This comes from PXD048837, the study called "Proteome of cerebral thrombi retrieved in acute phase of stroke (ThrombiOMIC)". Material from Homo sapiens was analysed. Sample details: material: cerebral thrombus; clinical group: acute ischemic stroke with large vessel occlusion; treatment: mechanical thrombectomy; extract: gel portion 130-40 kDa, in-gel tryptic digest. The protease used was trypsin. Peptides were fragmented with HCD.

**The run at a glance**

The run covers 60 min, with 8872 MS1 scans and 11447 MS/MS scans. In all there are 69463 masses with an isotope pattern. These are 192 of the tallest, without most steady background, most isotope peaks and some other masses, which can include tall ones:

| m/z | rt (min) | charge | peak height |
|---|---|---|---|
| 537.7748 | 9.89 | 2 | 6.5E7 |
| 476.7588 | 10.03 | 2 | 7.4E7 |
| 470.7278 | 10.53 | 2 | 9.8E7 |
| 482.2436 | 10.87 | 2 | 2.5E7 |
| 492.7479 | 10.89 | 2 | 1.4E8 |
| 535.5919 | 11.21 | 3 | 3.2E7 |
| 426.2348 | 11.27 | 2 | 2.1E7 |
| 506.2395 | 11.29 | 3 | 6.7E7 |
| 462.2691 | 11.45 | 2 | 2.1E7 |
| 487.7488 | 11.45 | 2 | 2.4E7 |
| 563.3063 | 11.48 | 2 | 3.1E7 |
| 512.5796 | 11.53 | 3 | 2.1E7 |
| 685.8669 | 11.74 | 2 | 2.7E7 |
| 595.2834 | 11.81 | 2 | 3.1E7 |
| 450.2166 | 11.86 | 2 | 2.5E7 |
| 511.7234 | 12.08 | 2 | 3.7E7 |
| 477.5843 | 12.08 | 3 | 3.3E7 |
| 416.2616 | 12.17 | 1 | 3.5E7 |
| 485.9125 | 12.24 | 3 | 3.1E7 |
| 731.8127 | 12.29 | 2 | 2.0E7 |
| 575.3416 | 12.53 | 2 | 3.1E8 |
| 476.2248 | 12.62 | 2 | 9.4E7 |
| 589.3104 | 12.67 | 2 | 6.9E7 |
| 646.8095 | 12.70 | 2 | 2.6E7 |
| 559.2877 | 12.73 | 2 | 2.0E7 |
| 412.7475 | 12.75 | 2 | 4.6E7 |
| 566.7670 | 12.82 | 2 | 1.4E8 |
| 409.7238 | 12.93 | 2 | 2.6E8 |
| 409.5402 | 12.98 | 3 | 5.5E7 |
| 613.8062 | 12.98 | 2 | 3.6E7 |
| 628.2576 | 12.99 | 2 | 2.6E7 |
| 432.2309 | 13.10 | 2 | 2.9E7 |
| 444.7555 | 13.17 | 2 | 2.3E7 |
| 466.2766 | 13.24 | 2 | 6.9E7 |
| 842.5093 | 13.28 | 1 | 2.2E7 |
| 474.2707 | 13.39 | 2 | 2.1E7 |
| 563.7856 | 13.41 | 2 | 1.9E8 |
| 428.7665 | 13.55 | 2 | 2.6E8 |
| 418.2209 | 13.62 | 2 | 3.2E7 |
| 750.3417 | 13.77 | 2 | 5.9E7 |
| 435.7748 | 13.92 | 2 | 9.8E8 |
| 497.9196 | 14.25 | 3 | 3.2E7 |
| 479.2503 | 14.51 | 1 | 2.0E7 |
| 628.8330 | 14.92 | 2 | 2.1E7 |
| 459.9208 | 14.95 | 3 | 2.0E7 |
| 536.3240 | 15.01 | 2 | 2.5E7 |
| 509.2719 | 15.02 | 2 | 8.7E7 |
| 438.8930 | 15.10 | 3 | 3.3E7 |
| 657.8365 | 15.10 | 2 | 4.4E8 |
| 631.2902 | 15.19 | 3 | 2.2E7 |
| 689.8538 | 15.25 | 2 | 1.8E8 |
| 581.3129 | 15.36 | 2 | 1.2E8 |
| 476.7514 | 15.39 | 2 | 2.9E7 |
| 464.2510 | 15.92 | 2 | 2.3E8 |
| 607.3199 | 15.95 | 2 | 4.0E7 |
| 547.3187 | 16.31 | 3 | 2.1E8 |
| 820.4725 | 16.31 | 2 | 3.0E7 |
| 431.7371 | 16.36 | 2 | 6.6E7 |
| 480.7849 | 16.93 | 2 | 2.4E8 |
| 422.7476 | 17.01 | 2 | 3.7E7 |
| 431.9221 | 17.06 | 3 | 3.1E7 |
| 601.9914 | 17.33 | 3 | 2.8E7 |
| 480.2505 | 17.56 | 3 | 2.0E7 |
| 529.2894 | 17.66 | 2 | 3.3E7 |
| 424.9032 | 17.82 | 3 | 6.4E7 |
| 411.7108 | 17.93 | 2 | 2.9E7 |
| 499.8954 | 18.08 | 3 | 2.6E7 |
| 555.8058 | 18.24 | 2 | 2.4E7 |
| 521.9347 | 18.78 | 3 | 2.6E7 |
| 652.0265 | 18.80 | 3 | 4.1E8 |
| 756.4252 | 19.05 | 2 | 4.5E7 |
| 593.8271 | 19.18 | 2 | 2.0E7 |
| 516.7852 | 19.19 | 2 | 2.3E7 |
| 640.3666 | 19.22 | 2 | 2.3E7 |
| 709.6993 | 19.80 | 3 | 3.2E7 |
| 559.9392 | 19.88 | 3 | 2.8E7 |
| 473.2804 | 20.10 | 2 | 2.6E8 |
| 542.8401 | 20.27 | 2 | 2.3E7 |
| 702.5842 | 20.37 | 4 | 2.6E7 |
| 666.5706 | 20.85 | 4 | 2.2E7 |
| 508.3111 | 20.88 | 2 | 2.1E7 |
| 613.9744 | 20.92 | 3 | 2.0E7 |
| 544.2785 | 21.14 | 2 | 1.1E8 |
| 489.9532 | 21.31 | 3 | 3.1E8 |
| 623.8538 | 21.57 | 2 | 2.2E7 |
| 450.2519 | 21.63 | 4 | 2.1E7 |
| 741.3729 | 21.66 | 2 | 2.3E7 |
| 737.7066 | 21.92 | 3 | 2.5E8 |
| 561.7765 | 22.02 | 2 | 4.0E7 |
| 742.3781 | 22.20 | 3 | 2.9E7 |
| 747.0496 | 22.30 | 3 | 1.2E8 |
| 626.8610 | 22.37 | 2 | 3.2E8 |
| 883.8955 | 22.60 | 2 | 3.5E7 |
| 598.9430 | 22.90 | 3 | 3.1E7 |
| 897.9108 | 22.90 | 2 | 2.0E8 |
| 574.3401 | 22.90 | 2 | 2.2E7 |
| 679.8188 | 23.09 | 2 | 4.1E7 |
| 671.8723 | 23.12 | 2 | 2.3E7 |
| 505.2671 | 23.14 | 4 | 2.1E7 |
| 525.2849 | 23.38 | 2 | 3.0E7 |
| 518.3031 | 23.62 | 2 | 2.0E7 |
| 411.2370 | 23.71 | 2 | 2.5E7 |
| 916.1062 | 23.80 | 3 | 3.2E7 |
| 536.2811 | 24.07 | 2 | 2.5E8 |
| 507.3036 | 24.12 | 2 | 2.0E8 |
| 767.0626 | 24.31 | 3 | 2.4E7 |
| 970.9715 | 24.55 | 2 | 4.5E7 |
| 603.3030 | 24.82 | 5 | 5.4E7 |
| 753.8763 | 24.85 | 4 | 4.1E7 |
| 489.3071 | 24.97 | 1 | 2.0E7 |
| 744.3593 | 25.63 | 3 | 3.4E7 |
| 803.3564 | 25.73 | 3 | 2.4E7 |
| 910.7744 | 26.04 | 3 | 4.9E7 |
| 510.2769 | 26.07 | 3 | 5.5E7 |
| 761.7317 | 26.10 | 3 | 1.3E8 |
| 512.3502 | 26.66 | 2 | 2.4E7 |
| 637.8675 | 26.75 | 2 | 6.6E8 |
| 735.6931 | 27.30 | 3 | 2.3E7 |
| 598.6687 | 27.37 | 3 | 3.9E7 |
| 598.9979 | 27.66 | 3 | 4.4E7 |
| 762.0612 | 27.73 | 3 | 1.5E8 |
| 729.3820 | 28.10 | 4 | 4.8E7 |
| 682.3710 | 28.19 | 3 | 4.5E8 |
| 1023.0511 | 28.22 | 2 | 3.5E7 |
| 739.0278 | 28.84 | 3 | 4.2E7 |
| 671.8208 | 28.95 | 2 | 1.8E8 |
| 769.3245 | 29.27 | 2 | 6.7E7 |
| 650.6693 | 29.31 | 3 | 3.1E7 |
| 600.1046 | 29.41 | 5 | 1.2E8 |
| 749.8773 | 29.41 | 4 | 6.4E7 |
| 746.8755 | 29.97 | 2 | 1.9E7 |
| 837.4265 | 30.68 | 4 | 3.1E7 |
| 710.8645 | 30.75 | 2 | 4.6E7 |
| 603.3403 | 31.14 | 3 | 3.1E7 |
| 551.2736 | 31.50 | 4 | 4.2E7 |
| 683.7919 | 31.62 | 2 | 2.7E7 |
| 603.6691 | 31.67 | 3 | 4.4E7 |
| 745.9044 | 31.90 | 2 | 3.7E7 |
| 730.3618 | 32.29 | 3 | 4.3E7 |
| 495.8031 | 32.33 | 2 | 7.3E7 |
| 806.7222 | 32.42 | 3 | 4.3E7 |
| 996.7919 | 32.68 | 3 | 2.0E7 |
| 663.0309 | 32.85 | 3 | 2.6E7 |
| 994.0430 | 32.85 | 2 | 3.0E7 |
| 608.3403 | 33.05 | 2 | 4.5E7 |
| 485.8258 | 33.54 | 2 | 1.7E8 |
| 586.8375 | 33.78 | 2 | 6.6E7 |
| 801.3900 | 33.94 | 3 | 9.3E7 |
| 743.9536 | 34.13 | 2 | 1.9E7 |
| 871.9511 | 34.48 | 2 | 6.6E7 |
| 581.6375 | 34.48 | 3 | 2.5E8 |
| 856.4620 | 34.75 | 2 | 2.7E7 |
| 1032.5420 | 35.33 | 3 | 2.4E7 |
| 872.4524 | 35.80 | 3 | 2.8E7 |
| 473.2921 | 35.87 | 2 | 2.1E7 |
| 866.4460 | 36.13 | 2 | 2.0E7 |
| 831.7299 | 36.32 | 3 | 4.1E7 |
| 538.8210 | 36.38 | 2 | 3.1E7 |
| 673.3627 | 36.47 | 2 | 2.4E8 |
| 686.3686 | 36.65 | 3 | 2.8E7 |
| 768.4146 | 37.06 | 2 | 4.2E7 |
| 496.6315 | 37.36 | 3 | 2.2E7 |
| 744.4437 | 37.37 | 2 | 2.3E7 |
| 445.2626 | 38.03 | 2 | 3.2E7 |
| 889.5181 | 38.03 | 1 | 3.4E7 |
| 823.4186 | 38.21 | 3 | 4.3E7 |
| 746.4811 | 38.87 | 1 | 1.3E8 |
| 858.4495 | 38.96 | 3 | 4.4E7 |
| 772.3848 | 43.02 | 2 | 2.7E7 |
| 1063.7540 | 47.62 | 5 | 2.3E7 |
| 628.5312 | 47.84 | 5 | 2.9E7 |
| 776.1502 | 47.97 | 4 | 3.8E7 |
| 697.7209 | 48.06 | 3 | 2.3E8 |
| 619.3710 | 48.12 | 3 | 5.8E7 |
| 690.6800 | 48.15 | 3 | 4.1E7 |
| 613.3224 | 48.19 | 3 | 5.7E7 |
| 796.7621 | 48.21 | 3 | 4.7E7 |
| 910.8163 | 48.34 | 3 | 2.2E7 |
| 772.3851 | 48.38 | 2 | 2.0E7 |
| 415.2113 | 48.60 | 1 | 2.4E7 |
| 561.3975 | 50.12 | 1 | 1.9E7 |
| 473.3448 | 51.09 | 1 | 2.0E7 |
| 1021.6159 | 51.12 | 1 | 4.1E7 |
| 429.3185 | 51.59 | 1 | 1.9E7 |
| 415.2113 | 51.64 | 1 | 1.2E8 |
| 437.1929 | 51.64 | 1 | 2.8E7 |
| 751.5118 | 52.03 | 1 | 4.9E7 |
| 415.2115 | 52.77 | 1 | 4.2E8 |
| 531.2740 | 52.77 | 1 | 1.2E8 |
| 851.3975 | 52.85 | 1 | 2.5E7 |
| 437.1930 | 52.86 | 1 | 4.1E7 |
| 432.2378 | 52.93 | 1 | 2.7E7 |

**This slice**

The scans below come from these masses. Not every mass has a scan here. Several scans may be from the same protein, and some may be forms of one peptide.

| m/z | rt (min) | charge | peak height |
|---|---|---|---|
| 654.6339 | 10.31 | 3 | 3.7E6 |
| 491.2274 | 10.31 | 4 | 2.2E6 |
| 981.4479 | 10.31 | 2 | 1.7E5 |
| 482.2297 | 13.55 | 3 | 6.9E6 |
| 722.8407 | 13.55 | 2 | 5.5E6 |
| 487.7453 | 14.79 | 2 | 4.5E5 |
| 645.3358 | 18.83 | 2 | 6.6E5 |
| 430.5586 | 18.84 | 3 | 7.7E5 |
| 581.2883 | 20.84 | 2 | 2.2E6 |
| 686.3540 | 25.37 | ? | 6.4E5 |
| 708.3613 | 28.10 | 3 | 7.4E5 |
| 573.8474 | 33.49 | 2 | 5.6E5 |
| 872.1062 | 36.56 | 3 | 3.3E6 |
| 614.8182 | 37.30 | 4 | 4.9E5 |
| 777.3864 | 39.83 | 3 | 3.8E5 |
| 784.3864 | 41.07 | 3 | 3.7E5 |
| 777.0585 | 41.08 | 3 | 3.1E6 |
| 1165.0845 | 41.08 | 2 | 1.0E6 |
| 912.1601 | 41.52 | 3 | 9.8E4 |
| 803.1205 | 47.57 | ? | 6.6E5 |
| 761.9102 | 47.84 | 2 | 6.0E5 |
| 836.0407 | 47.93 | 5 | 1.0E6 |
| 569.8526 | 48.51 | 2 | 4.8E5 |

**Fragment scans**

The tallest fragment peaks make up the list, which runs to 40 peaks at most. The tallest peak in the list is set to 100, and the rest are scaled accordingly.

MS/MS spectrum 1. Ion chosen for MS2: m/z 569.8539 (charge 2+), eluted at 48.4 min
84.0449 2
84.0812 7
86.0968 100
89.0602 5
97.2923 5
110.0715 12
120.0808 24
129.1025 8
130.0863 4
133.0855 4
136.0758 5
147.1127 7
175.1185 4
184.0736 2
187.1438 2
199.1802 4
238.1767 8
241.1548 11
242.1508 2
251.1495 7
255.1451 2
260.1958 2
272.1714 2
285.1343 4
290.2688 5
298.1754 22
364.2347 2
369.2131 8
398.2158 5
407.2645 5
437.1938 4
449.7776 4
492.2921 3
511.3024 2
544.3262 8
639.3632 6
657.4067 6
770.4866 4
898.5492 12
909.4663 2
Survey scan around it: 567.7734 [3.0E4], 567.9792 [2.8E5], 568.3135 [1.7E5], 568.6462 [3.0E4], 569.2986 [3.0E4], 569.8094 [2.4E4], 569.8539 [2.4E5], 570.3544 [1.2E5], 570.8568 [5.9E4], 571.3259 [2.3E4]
Ions assigned: y1 +K (147.1127); y2 +L (260.1958); y3 +F (407.2645); y4 +H (544.3262); y5 +L (657.4067); y6 +L (770.4866); y8 +GA (898.5492); y8++ (449.7776); b2 +[Formyl]-VL (241.1548); b3 +G (298.1754); b4 +A (369.2131); y1-H2O (129.1025); y1-NH3 (130.0863); internal LGA (242.1508); internal LH (251.1495); internal HF (285.1343); internal LLH (364.2347); internal LHF (398.2158); internal LLHF (511.3024); Imm-K-NH3 (84.0812); Imm-L/I (86.0968); Imm-H (110.0715); Imm-F (120.0808)
Hits:
- [Formyl]-VLGALLHFLK - 85%
- other - 15%

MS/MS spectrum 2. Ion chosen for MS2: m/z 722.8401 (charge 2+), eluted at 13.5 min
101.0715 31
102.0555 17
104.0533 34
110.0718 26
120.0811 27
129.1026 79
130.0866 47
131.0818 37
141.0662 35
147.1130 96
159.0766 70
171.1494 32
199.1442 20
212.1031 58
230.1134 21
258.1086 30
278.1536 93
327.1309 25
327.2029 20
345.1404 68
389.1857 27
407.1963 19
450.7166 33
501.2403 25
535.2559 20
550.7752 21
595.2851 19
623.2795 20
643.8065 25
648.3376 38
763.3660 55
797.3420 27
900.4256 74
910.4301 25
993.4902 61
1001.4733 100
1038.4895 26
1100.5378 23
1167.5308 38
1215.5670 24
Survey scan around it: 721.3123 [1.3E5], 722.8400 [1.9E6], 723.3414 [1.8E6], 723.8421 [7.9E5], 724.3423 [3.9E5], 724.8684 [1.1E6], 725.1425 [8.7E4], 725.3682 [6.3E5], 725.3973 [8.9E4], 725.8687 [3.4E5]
Ions assigned: y1 +K (147.1130); y2 +M (278.1536); y3 +E (407.1963); y4 +Q (535.2559); y5 +L (648.3376); y6 +D (763.3660); y7 +H (900.4256); y7++ (450.7166); y8 +T (1001.4733); y8++ (501.2403); y9 +V (1100.5378); y9++ (550.7752); y10 +D (1215.5670); y11++ +A (643.8065); b2 +GT (159.0766); b3 +A (230.1134); b4 +D (345.1404); b8 (797.3420); b9 +L (910.4301); b10 +Q (1038.4895); b11 +E (1167.5308); y1-H2O (129.1026); y1-NH3 (130.0866); y3-H2O (389.1857); b2-H2O (141.0662); b3-H2O (212.1031); b4-H2O (327.1309); a2 (131.0818); internal QE (258.1086); Imm-Q (101.0715); Imm-E (102.0555); Imm-M (104.0533); Imm-H (110.0718)
Hits:
- GTADVTHDLQEMK - 99%

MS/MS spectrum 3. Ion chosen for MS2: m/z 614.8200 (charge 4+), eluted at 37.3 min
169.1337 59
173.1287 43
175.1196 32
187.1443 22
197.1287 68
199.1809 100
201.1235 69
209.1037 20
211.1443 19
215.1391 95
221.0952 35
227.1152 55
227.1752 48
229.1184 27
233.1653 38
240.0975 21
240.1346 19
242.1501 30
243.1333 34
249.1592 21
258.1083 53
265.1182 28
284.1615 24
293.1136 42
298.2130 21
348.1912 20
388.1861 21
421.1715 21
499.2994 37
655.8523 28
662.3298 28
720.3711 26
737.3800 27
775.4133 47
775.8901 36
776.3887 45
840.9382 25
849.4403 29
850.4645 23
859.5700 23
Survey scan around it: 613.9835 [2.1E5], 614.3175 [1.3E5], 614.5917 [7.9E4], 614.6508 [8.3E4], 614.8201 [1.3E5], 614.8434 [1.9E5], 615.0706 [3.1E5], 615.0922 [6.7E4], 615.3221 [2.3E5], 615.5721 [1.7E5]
Ions assigned: y2 +AH (227.1152); y6 (662.3298); y7 +L (775.4133); y12++ (655.8523); y13++ +E (720.3711); y15++ +LQ (840.9382); b2 +EI (243.1333); b6 (776.3887); y2-H2O (209.1037); b3-H2O (388.1861); b13-H2O++ (775.8901); a2 (215.1391); internal LLA (298.2130); internal YEQ (421.1715)
Hits:
- EIYEQLLQEGIDHLLAQHVAH - 90%

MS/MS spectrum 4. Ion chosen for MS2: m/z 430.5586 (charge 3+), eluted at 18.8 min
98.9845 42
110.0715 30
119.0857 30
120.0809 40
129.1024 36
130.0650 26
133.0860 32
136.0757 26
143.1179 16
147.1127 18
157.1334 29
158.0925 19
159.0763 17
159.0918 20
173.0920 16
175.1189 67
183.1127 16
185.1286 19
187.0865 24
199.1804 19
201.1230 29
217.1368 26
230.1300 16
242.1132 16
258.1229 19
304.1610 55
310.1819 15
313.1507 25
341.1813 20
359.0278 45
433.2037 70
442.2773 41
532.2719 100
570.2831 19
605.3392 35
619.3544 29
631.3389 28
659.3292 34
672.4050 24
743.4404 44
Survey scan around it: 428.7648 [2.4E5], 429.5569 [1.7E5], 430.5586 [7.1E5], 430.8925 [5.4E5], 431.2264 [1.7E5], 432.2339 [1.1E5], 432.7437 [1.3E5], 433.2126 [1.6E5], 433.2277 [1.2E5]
Ions assigned: y1 +R (175.1189); y2 +E (304.1610); y3 +E (433.2037); y4 +V (532.2719); y5 +V (631.3389); b2++ +KW (158.0925); b5 +WSA (659.3292); y4-NH3++ (258.1229); b4-H2O (570.2831); Imm-W (159.0918)
Hits:
- KWWSAVVEER - 99%

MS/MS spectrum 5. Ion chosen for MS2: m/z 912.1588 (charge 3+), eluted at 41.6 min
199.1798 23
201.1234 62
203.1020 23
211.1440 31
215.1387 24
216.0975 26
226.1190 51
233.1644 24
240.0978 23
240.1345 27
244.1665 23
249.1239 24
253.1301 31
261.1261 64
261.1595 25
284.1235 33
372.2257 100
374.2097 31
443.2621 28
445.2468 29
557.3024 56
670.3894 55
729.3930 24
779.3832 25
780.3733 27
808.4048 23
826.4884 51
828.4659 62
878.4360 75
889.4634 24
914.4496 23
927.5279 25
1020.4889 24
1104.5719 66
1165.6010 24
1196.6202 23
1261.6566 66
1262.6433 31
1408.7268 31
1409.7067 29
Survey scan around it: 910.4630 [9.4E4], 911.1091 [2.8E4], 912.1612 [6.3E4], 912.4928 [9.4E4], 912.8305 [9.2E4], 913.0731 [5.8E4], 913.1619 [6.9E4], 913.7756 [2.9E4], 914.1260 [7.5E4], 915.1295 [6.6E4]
Ions assigned: y3 +PQK (372.2257); y4 +A (443.2621); y5 +N (557.3024); y6 +I (670.3894); y8 +GV (826.4884); y9 +T (927.5279); y12 +GYN (1261.6566); y13 +F (1408.7268); b2 +LM[Oxidation] (261.1261); b3 +L (374.2097); b4 +A (445.2468); b8 (729.3930); b9 +V (828.4659); internal SL (201.1234); internal NT (216.0975); internal PQ (226.1190)
Hits:
- LM[Oxidation]LAVGGAVLGSLQFGYNTGVINAPQK - 99%

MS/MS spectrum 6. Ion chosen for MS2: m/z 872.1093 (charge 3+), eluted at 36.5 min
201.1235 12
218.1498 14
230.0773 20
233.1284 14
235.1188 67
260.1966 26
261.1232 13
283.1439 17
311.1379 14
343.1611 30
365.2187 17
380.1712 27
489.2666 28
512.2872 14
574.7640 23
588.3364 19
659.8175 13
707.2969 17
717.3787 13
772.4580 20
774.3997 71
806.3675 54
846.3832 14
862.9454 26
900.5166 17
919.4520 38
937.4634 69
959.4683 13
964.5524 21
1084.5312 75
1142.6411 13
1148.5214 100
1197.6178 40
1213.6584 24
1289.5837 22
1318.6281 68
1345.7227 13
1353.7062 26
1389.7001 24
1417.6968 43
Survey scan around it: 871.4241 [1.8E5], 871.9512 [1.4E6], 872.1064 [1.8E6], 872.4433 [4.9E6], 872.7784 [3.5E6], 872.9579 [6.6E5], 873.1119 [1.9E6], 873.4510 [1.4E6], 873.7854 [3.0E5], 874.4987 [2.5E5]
Ions assigned: y2 +IK (260.1966); y4 +ND (489.2666); y5 +V (588.3364); y6 +E (717.3787); y7 +G (774.3997); y8 +Y (937.4634); y9 +F (1084.5312); y10 +I (1197.6178); y12 +GV (1353.7062); b5 (707.2969); b6 +V (806.3675); b7 +L (919.4520); b9 +ND (1148.5214); b9++ (574.7640); b11 +IG (1318.6281); b11++ (659.8175); b12 +V (1417.6968); a12 (1389.7001); internal ND (230.0773); internal FY-CO (283.1439); internal FY (311.1379); internal LND (343.1611)
Hits:
- EREEYVLNDIGVIFYGEVNDIK - 99%

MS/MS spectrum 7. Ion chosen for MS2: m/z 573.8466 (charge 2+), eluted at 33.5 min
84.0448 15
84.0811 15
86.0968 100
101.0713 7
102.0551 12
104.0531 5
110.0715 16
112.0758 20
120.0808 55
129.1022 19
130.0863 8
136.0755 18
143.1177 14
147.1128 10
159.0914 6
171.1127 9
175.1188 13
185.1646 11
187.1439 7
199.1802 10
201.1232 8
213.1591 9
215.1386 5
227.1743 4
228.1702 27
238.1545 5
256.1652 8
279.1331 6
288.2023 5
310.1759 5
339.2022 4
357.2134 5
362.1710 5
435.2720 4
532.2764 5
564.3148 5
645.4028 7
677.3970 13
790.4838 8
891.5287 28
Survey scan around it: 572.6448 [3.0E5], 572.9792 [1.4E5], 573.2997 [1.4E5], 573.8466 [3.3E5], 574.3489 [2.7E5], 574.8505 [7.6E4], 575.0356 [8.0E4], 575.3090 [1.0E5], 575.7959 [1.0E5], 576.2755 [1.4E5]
Ions assigned: no ion series assigned
Hits: no confident match

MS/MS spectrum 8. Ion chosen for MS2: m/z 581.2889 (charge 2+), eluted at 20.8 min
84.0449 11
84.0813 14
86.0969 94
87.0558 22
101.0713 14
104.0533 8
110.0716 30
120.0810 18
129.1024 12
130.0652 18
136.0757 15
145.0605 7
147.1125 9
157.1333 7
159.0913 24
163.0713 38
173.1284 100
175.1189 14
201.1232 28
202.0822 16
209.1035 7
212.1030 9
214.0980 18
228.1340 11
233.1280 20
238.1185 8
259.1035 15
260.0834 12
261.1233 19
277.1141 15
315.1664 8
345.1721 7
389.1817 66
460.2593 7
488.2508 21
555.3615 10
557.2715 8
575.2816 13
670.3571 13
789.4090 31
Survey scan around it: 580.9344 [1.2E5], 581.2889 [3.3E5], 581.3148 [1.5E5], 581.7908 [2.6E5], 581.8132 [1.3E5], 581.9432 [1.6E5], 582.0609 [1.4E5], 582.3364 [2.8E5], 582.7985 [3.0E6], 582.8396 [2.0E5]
Ions assigned: y1 +R (175.1189); y7 (789.4090); y8++ +W (488.2508); a2 (345.1721); Imm-E-H2O (84.0449); Imm-W (159.0913)
Hits:
- WWSAVVEER - 90%

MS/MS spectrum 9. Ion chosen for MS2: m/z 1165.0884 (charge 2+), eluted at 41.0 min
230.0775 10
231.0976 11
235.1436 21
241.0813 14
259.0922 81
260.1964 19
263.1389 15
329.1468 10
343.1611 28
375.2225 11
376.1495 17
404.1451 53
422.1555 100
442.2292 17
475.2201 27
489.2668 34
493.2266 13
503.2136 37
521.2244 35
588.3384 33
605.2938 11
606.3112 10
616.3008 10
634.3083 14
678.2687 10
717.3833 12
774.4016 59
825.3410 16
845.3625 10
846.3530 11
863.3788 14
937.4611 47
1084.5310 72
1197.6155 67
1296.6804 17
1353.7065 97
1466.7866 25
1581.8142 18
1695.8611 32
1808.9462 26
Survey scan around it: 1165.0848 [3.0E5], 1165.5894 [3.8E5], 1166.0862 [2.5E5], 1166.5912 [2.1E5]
Relative to scan 6, this peptide measures about 285.14 Da lighter. Recurring here: that scan's y4, y5, y6, y7, y8, y9, y10 and y12. Shifted by that mass: scan 6's b5 to 422.1555 (b3 here), b6 to 521.2244 (b4 here), b7 to 634.3083 (b5 here), b9 to 863.3788 (b7 here).
Ions assigned: y2 +IK (260.1964); y3 +D (375.2225); y4 +N (489.2668); y5 +V (588.3384); y6 +E (717.3833); y7 +G (774.4016); y8 +Y (937.4611); y9 +F (1084.5310); y10 +I (1197.6155); y11 +V (1296.6804); y12 +G (1353.7065); y13 +I (1466.7866); y14 +D (1581.8142); y15 +N (1695.8611); y16 +L (1808.9462); b2 +EE (259.0922); b3 +Y (422.1555); b4 +V (521.2244); b5 +L (634.3083); b7 +ND (863.3788); b2-H2O (241.0813); b3-H2O (404.1451); b4-H2O (503.2136); b5-H2O (616.3008); b7-H2O (845.3625); b7-NH3 (846.3530); a2 (231.0976); a4 (493.2266); a5 (606.3112); internal ND (230.0775); internal YV-CO (235.1436); internal YV (263.1389); internal VND (329.1468); internal LND (343.1611); internal VLND (442.2292)
Hits:
- EEYVLNDIGVIFYGEVNDIK - 99%

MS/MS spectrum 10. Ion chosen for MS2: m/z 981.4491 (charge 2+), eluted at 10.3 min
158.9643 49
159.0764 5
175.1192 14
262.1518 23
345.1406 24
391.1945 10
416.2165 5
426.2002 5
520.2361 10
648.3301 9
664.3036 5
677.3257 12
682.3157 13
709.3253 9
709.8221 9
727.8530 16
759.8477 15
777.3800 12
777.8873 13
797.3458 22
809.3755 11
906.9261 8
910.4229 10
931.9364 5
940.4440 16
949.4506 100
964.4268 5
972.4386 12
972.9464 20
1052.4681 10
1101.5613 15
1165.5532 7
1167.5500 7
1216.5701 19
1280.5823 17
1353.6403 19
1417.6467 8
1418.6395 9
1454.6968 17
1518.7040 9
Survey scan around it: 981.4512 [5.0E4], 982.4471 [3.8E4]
Against scan 2, this peptide measures about 517.22 Da heavier. The peaks in common include that scan's b2, b4, b8 and b9. Shifted by that mass, divided by the ion's charge: that scan's y4 to 1052.4681 (y8 here), y5 to 1165.5532 (y9 here), y6 to 1280.5823 (y10 here), y7 to 1417.6467 (y11 here), y7++ to 709.3253 (y11++ here).
Ions assigned: y1 +R (175.1192); y2 +S (262.1518); y3 +E (391.1945); y4 +E (520.2361); y5 +K (648.3301); y8 +QEM[Oxidation] (1052.4681); y9 +L (1165.5532); y10 +D (1280.5823); y11 +H (1417.6467); y11++ (709.3253); y12++ +T (759.8477); y13++ +V (809.3755); b2 +GT (159.0764); b4 +AD (345.1406); b7 +VTH (682.3157); b8 +D (797.3458); b9 +L (910.4229); y9-CH4SO (1101.5613); y11-CH4SO (1353.6403); y11-CH4SO++ (677.3257); y12-CH4SO (1454.6968); y12-CH4SO++ (727.8530); y13-CH4SO++ (777.3800); b5-H2O (426.2002); b7-H2O (664.3036); p-CH4SO++ (949.4506); p-H2O++ (972.4386); y11++ isotope (709.8221); y13-CH4SO++ isotope (777.8873); p-H2O++ isotope (972.9464); y11 isotope (1418.6395)
Hits:
- GTADVTHDLQEM[Oxidation]KEESR - 99%

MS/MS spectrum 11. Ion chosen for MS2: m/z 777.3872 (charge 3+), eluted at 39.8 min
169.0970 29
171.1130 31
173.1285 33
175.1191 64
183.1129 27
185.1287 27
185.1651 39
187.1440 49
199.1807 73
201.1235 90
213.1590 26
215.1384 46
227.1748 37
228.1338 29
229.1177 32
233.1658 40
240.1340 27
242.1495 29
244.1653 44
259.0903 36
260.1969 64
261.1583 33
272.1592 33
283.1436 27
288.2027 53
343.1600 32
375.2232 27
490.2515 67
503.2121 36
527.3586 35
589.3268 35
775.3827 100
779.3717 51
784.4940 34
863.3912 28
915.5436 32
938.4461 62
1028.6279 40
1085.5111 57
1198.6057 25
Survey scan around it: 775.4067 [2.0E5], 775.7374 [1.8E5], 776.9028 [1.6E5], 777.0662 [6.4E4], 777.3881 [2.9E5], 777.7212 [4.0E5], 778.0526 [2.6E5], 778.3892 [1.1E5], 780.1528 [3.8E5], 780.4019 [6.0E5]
Against scan 9, this peptide measures about 0.98 Da heavier. The peaks in common include that scan's b2, b7, y2 and y3. Moved by the same mass: scan 9's y4 to 490.2515, y5 to 589.3268, y7 to 775.3827, y8 to 938.4461, y9 to 1085.5111.
Ions assigned: y2 +IK (260.1969); y3 +D (375.2232); y4 +N[Deamidated] (490.2515); y5 +V (589.3268); y7 +GE (775.3827); y8 +Y (938.4461); y9 +F (1085.5111); y10 +I (1198.6057); b2 +EE (259.0903); b7 (863.3912); b4-H2O (503.2121); internal LND (343.1600)
Hits:
- EEYVLNDIGVIFYGEVN[Deamidated]DIK - 99%

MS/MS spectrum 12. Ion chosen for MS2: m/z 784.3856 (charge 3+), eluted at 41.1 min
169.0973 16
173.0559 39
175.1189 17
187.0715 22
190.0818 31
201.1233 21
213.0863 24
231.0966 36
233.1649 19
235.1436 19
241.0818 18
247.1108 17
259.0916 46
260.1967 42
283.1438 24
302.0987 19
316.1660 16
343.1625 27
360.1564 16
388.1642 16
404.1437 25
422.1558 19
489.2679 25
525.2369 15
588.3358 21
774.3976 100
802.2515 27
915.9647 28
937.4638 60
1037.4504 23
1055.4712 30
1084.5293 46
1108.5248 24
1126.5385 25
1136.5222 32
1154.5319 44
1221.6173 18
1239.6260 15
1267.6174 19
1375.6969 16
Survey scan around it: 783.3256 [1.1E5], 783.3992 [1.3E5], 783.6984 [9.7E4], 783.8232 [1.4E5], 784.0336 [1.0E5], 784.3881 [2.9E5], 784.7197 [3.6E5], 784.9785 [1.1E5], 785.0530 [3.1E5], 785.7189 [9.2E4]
Compared with scan 9, the neutral mass is about 21.97 Da heavier. Recurring here: that scan's b2, b3, y2, y4, y5, y7, y8 and y9.
Ions assigned: y2 +IK (260.1967); y4 +ND (489.2679); y5 +V (588.3358); y7 +GE (774.3976); y8 +Y (937.4638); y9 +F (1084.5293); y16++ (915.9647); b2 +EE (259.0916); b3 +Y (422.1558); b9 (1055.4712); b10 +V (1154.5319); b11 +I (1267.6174); b2-H2O (241.0818); b3-H2O (404.1437); b9-H2O (1037.4504); b10-H2O (1136.5222); a2 (231.0966); a10 (1126.5385); a11 (1239.6260); internal GE (187.0715); internal EVN (343.1625)
Hits:
- EEYVLNDIGVIFYGEVNDIK with a sodium ion in place of a proton (+21.982 Da); the site is not settled - 90%

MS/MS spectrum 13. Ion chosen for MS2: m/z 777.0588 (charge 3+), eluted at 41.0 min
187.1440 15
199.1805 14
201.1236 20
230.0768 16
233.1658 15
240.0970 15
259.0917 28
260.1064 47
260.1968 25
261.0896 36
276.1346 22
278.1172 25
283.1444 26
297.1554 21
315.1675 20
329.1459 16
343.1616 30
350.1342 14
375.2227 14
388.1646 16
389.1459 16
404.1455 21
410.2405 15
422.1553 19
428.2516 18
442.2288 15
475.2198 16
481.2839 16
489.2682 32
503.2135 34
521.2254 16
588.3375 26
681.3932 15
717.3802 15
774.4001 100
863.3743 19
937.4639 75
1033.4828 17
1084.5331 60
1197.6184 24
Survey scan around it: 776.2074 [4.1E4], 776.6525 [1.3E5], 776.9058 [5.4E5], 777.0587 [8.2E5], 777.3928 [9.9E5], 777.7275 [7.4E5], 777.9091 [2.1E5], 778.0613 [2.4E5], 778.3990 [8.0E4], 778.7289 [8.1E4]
The same neutral mass as scan 9, in a different charge state and at about the same time. Recurring here: scan 9's y3, y4, y5, y6, y7, y8, y9 and y10.
Ions assigned: y2 +IK (260.1968); y3 +D (375.2227); y4 +N (489.2682); y5 +V (588.3375); y6 +E (717.3802); y7 +G (774.4001); y8 +Y (937.4639); y9 +F (1084.5331); y10 +I (1197.6184); b2 +EE (259.0917); b3 +Y (422.1553); b4 +V (521.2254); b7 +LND (863.3743); b9 +IG (1033.4828); b3-H2O (404.1455); b4-H2O (503.2135); internal ND (230.0768); internal VND (329.1459); internal LND (343.1616); internal YGE (350.1342); internal VLND (442.2288)
Hits:
- EEYVLNDIGVIFYGEVNDIK - 99%

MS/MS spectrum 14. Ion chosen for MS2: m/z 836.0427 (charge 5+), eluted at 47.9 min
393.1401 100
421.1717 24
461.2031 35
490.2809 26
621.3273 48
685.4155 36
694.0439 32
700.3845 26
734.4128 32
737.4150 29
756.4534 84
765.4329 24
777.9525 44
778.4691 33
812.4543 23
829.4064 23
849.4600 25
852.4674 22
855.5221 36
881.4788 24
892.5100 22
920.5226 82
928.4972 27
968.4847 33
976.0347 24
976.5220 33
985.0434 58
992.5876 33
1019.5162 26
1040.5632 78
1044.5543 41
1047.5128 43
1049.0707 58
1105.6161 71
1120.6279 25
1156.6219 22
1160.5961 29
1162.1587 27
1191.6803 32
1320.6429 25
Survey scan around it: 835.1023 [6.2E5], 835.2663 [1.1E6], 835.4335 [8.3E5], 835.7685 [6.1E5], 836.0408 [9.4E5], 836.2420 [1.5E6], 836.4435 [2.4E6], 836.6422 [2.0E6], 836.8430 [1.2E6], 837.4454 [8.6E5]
Ions assigned: y5 (685.4155); y6 +A (756.4534); y7 +V (855.5221); y8 +H (992.5876); y9 +Q (1120.6279); y10 +A (1191.6803); y13++ +HLL (777.9525); y16++ +GID (920.5226); y17++ +E (985.0434); y18++ +Q (1049.0707); y19++ +L (1105.6161); y19+++ (737.4150); y20++ +L (1162.1587); b3 +YND (393.1401); b11 (1320.6429); b26+++ (1019.5162); y17-H2O++ (976.0347); y17-NH3++ (976.5220); y18-NH3++ (1040.5632); internal YEQ (421.1717)
Hits:
- YNDIDLTIDKEIYEQLLQEGIDHLLAQHVAHLFIR - 90%

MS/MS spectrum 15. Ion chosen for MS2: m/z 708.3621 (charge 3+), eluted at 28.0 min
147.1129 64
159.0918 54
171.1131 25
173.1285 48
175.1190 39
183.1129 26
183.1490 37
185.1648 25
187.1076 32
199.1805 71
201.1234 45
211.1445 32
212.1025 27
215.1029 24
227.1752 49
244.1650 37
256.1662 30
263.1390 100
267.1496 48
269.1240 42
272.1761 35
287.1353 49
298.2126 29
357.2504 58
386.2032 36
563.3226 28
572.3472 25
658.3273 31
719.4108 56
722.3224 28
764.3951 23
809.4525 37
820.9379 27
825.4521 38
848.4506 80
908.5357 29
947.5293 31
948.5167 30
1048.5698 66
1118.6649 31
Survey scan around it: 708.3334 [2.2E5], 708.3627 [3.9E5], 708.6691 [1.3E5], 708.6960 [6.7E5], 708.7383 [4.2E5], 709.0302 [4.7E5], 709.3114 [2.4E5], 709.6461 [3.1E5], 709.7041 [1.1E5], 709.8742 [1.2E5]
Ions assigned: y1 +K (147.1129); y3 +PL (357.2504); y5 +TN (572.3472); y6 +F (719.4108); y7 +E (848.4506); y8 +V (947.5293); y9 +T (1048.5698); b3 +GTQ (287.1353); b4 +V (386.2032); b3-H2O (269.1240); internal VVG (256.1662)
Hits:
- GTQVVGSDMTVTVEFTNPLK - 90%

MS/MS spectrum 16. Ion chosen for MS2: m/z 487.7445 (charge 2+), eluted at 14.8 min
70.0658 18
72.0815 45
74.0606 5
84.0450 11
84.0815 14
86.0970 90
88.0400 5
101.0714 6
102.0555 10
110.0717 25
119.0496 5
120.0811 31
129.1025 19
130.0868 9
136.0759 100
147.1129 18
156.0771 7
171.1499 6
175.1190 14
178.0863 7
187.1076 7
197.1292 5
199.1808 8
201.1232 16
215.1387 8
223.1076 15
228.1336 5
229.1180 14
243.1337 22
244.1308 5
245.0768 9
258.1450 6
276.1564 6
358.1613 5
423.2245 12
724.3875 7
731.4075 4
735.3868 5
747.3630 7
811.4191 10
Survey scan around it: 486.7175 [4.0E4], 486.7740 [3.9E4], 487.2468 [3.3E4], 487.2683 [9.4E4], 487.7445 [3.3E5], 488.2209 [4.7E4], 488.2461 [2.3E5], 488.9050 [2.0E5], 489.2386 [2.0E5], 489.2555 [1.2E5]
Ions assigned: y1 +K (147.1129); y2 +E (276.1564); y3 +F (423.2245); y6 +TSI (724.3875); y7 +S (811.4191); y1-H2O (129.1025); y1-NH3 (130.0868); y2-H2O (258.1450); a2 (223.1076); internal SI (201.1232); Imm-T (74.0606); Imm-E-H2O (84.0450); Imm-K-NH3 (84.0815); Imm-L/I (86.0970); Imm-E (102.0555); Imm-F (120.0811); Imm-Y (136.0759)
Hits:
- YSTSIFEK - 90%

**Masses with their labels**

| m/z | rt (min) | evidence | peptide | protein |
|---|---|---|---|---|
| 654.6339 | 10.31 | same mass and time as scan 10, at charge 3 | GTADVTHDLQEM[Oxidation]KEESR | SLC2A1 |
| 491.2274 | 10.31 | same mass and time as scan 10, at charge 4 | GTADVTHDLQEM[Oxidation]KEESR | SLC2A1 |
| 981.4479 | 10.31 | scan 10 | GTADVTHDLQEM[Oxidation]KEESR | SLC2A1 |
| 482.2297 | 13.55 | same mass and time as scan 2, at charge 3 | GTADVTHDLQEMK | SLC2A1 |
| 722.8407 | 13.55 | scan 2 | GTADVTHDLQEMK | SLC2A1 |
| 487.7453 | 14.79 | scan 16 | YSTSIFEK | SLC2A1 |
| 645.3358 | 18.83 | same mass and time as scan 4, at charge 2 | KWWSAVVEER | EPB42 |
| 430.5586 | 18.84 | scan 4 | KWWSAVVEER | EPB42 |
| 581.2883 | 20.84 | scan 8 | WWSAVVEER | EPB42 |
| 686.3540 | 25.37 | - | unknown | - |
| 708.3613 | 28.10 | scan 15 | GTQVVGSDMTVTVEFTNPLK | F13A1 |
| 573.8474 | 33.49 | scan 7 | unknown | - |
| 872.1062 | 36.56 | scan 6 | EREEYVLNDIGVIFYGEVNDIK | F13A1 |
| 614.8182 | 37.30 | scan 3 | EIYEQLLQEGIDHLLAQHVAH | GCLC |
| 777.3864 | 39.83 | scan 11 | EEYVLNDIGVIFYGEVN[Deamidated]DIK | F13A1 |
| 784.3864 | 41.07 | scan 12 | EEYVLNDIGVIFYGEVNDIK, carrying a sodium ion in place of a proton (+21.982 Da) at an undetermined site | F13A1 |
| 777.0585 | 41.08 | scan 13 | EEYVLNDIGVIFYGEVNDIK | F13A1 |
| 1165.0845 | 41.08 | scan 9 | EEYVLNDIGVIFYGEVNDIK | F13A1 |
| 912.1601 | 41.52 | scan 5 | LM[Oxidation]LAVGGAVLGSLQFGYNTGVINAPQK | SLC2A1 |
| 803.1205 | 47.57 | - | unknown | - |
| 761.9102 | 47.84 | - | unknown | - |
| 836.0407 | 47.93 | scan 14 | YNDIDLTIDKEIYEQLLQEGIDHLLAQHVAHLFIR | GCLC |
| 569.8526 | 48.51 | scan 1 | [Formyl]-VLGALLHFLK | EPB42 |

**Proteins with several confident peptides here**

- Scans 1, 4 and 8: 3 peptides of Protein 4.2 (EPB42, P16452). These scans cover residues 88-97 and 214-223 of its 691 residues.
- Scans 2, 5, 10 and 16: 4 peptides of Solute carrier family 2, facilitated glucose transporter member 1 (SLC2A1, P11166). These scans cover residues 12-38, 233-249 and 293-300 of its 492 residues.
- Scans 3 and 14: 2 peptides of Glutamate--cysteine ligase catalytic subunit (GCLC, P48506). These scans cover residues 343-377 of its 637 residues.
- Scans 6, 9, 11, 12, 13 and 15: 3 peptides of Coagulation factor XIII A chain (F13A1, P00488). These scans cover residues 201-222 and 639-658 of its 732 residues.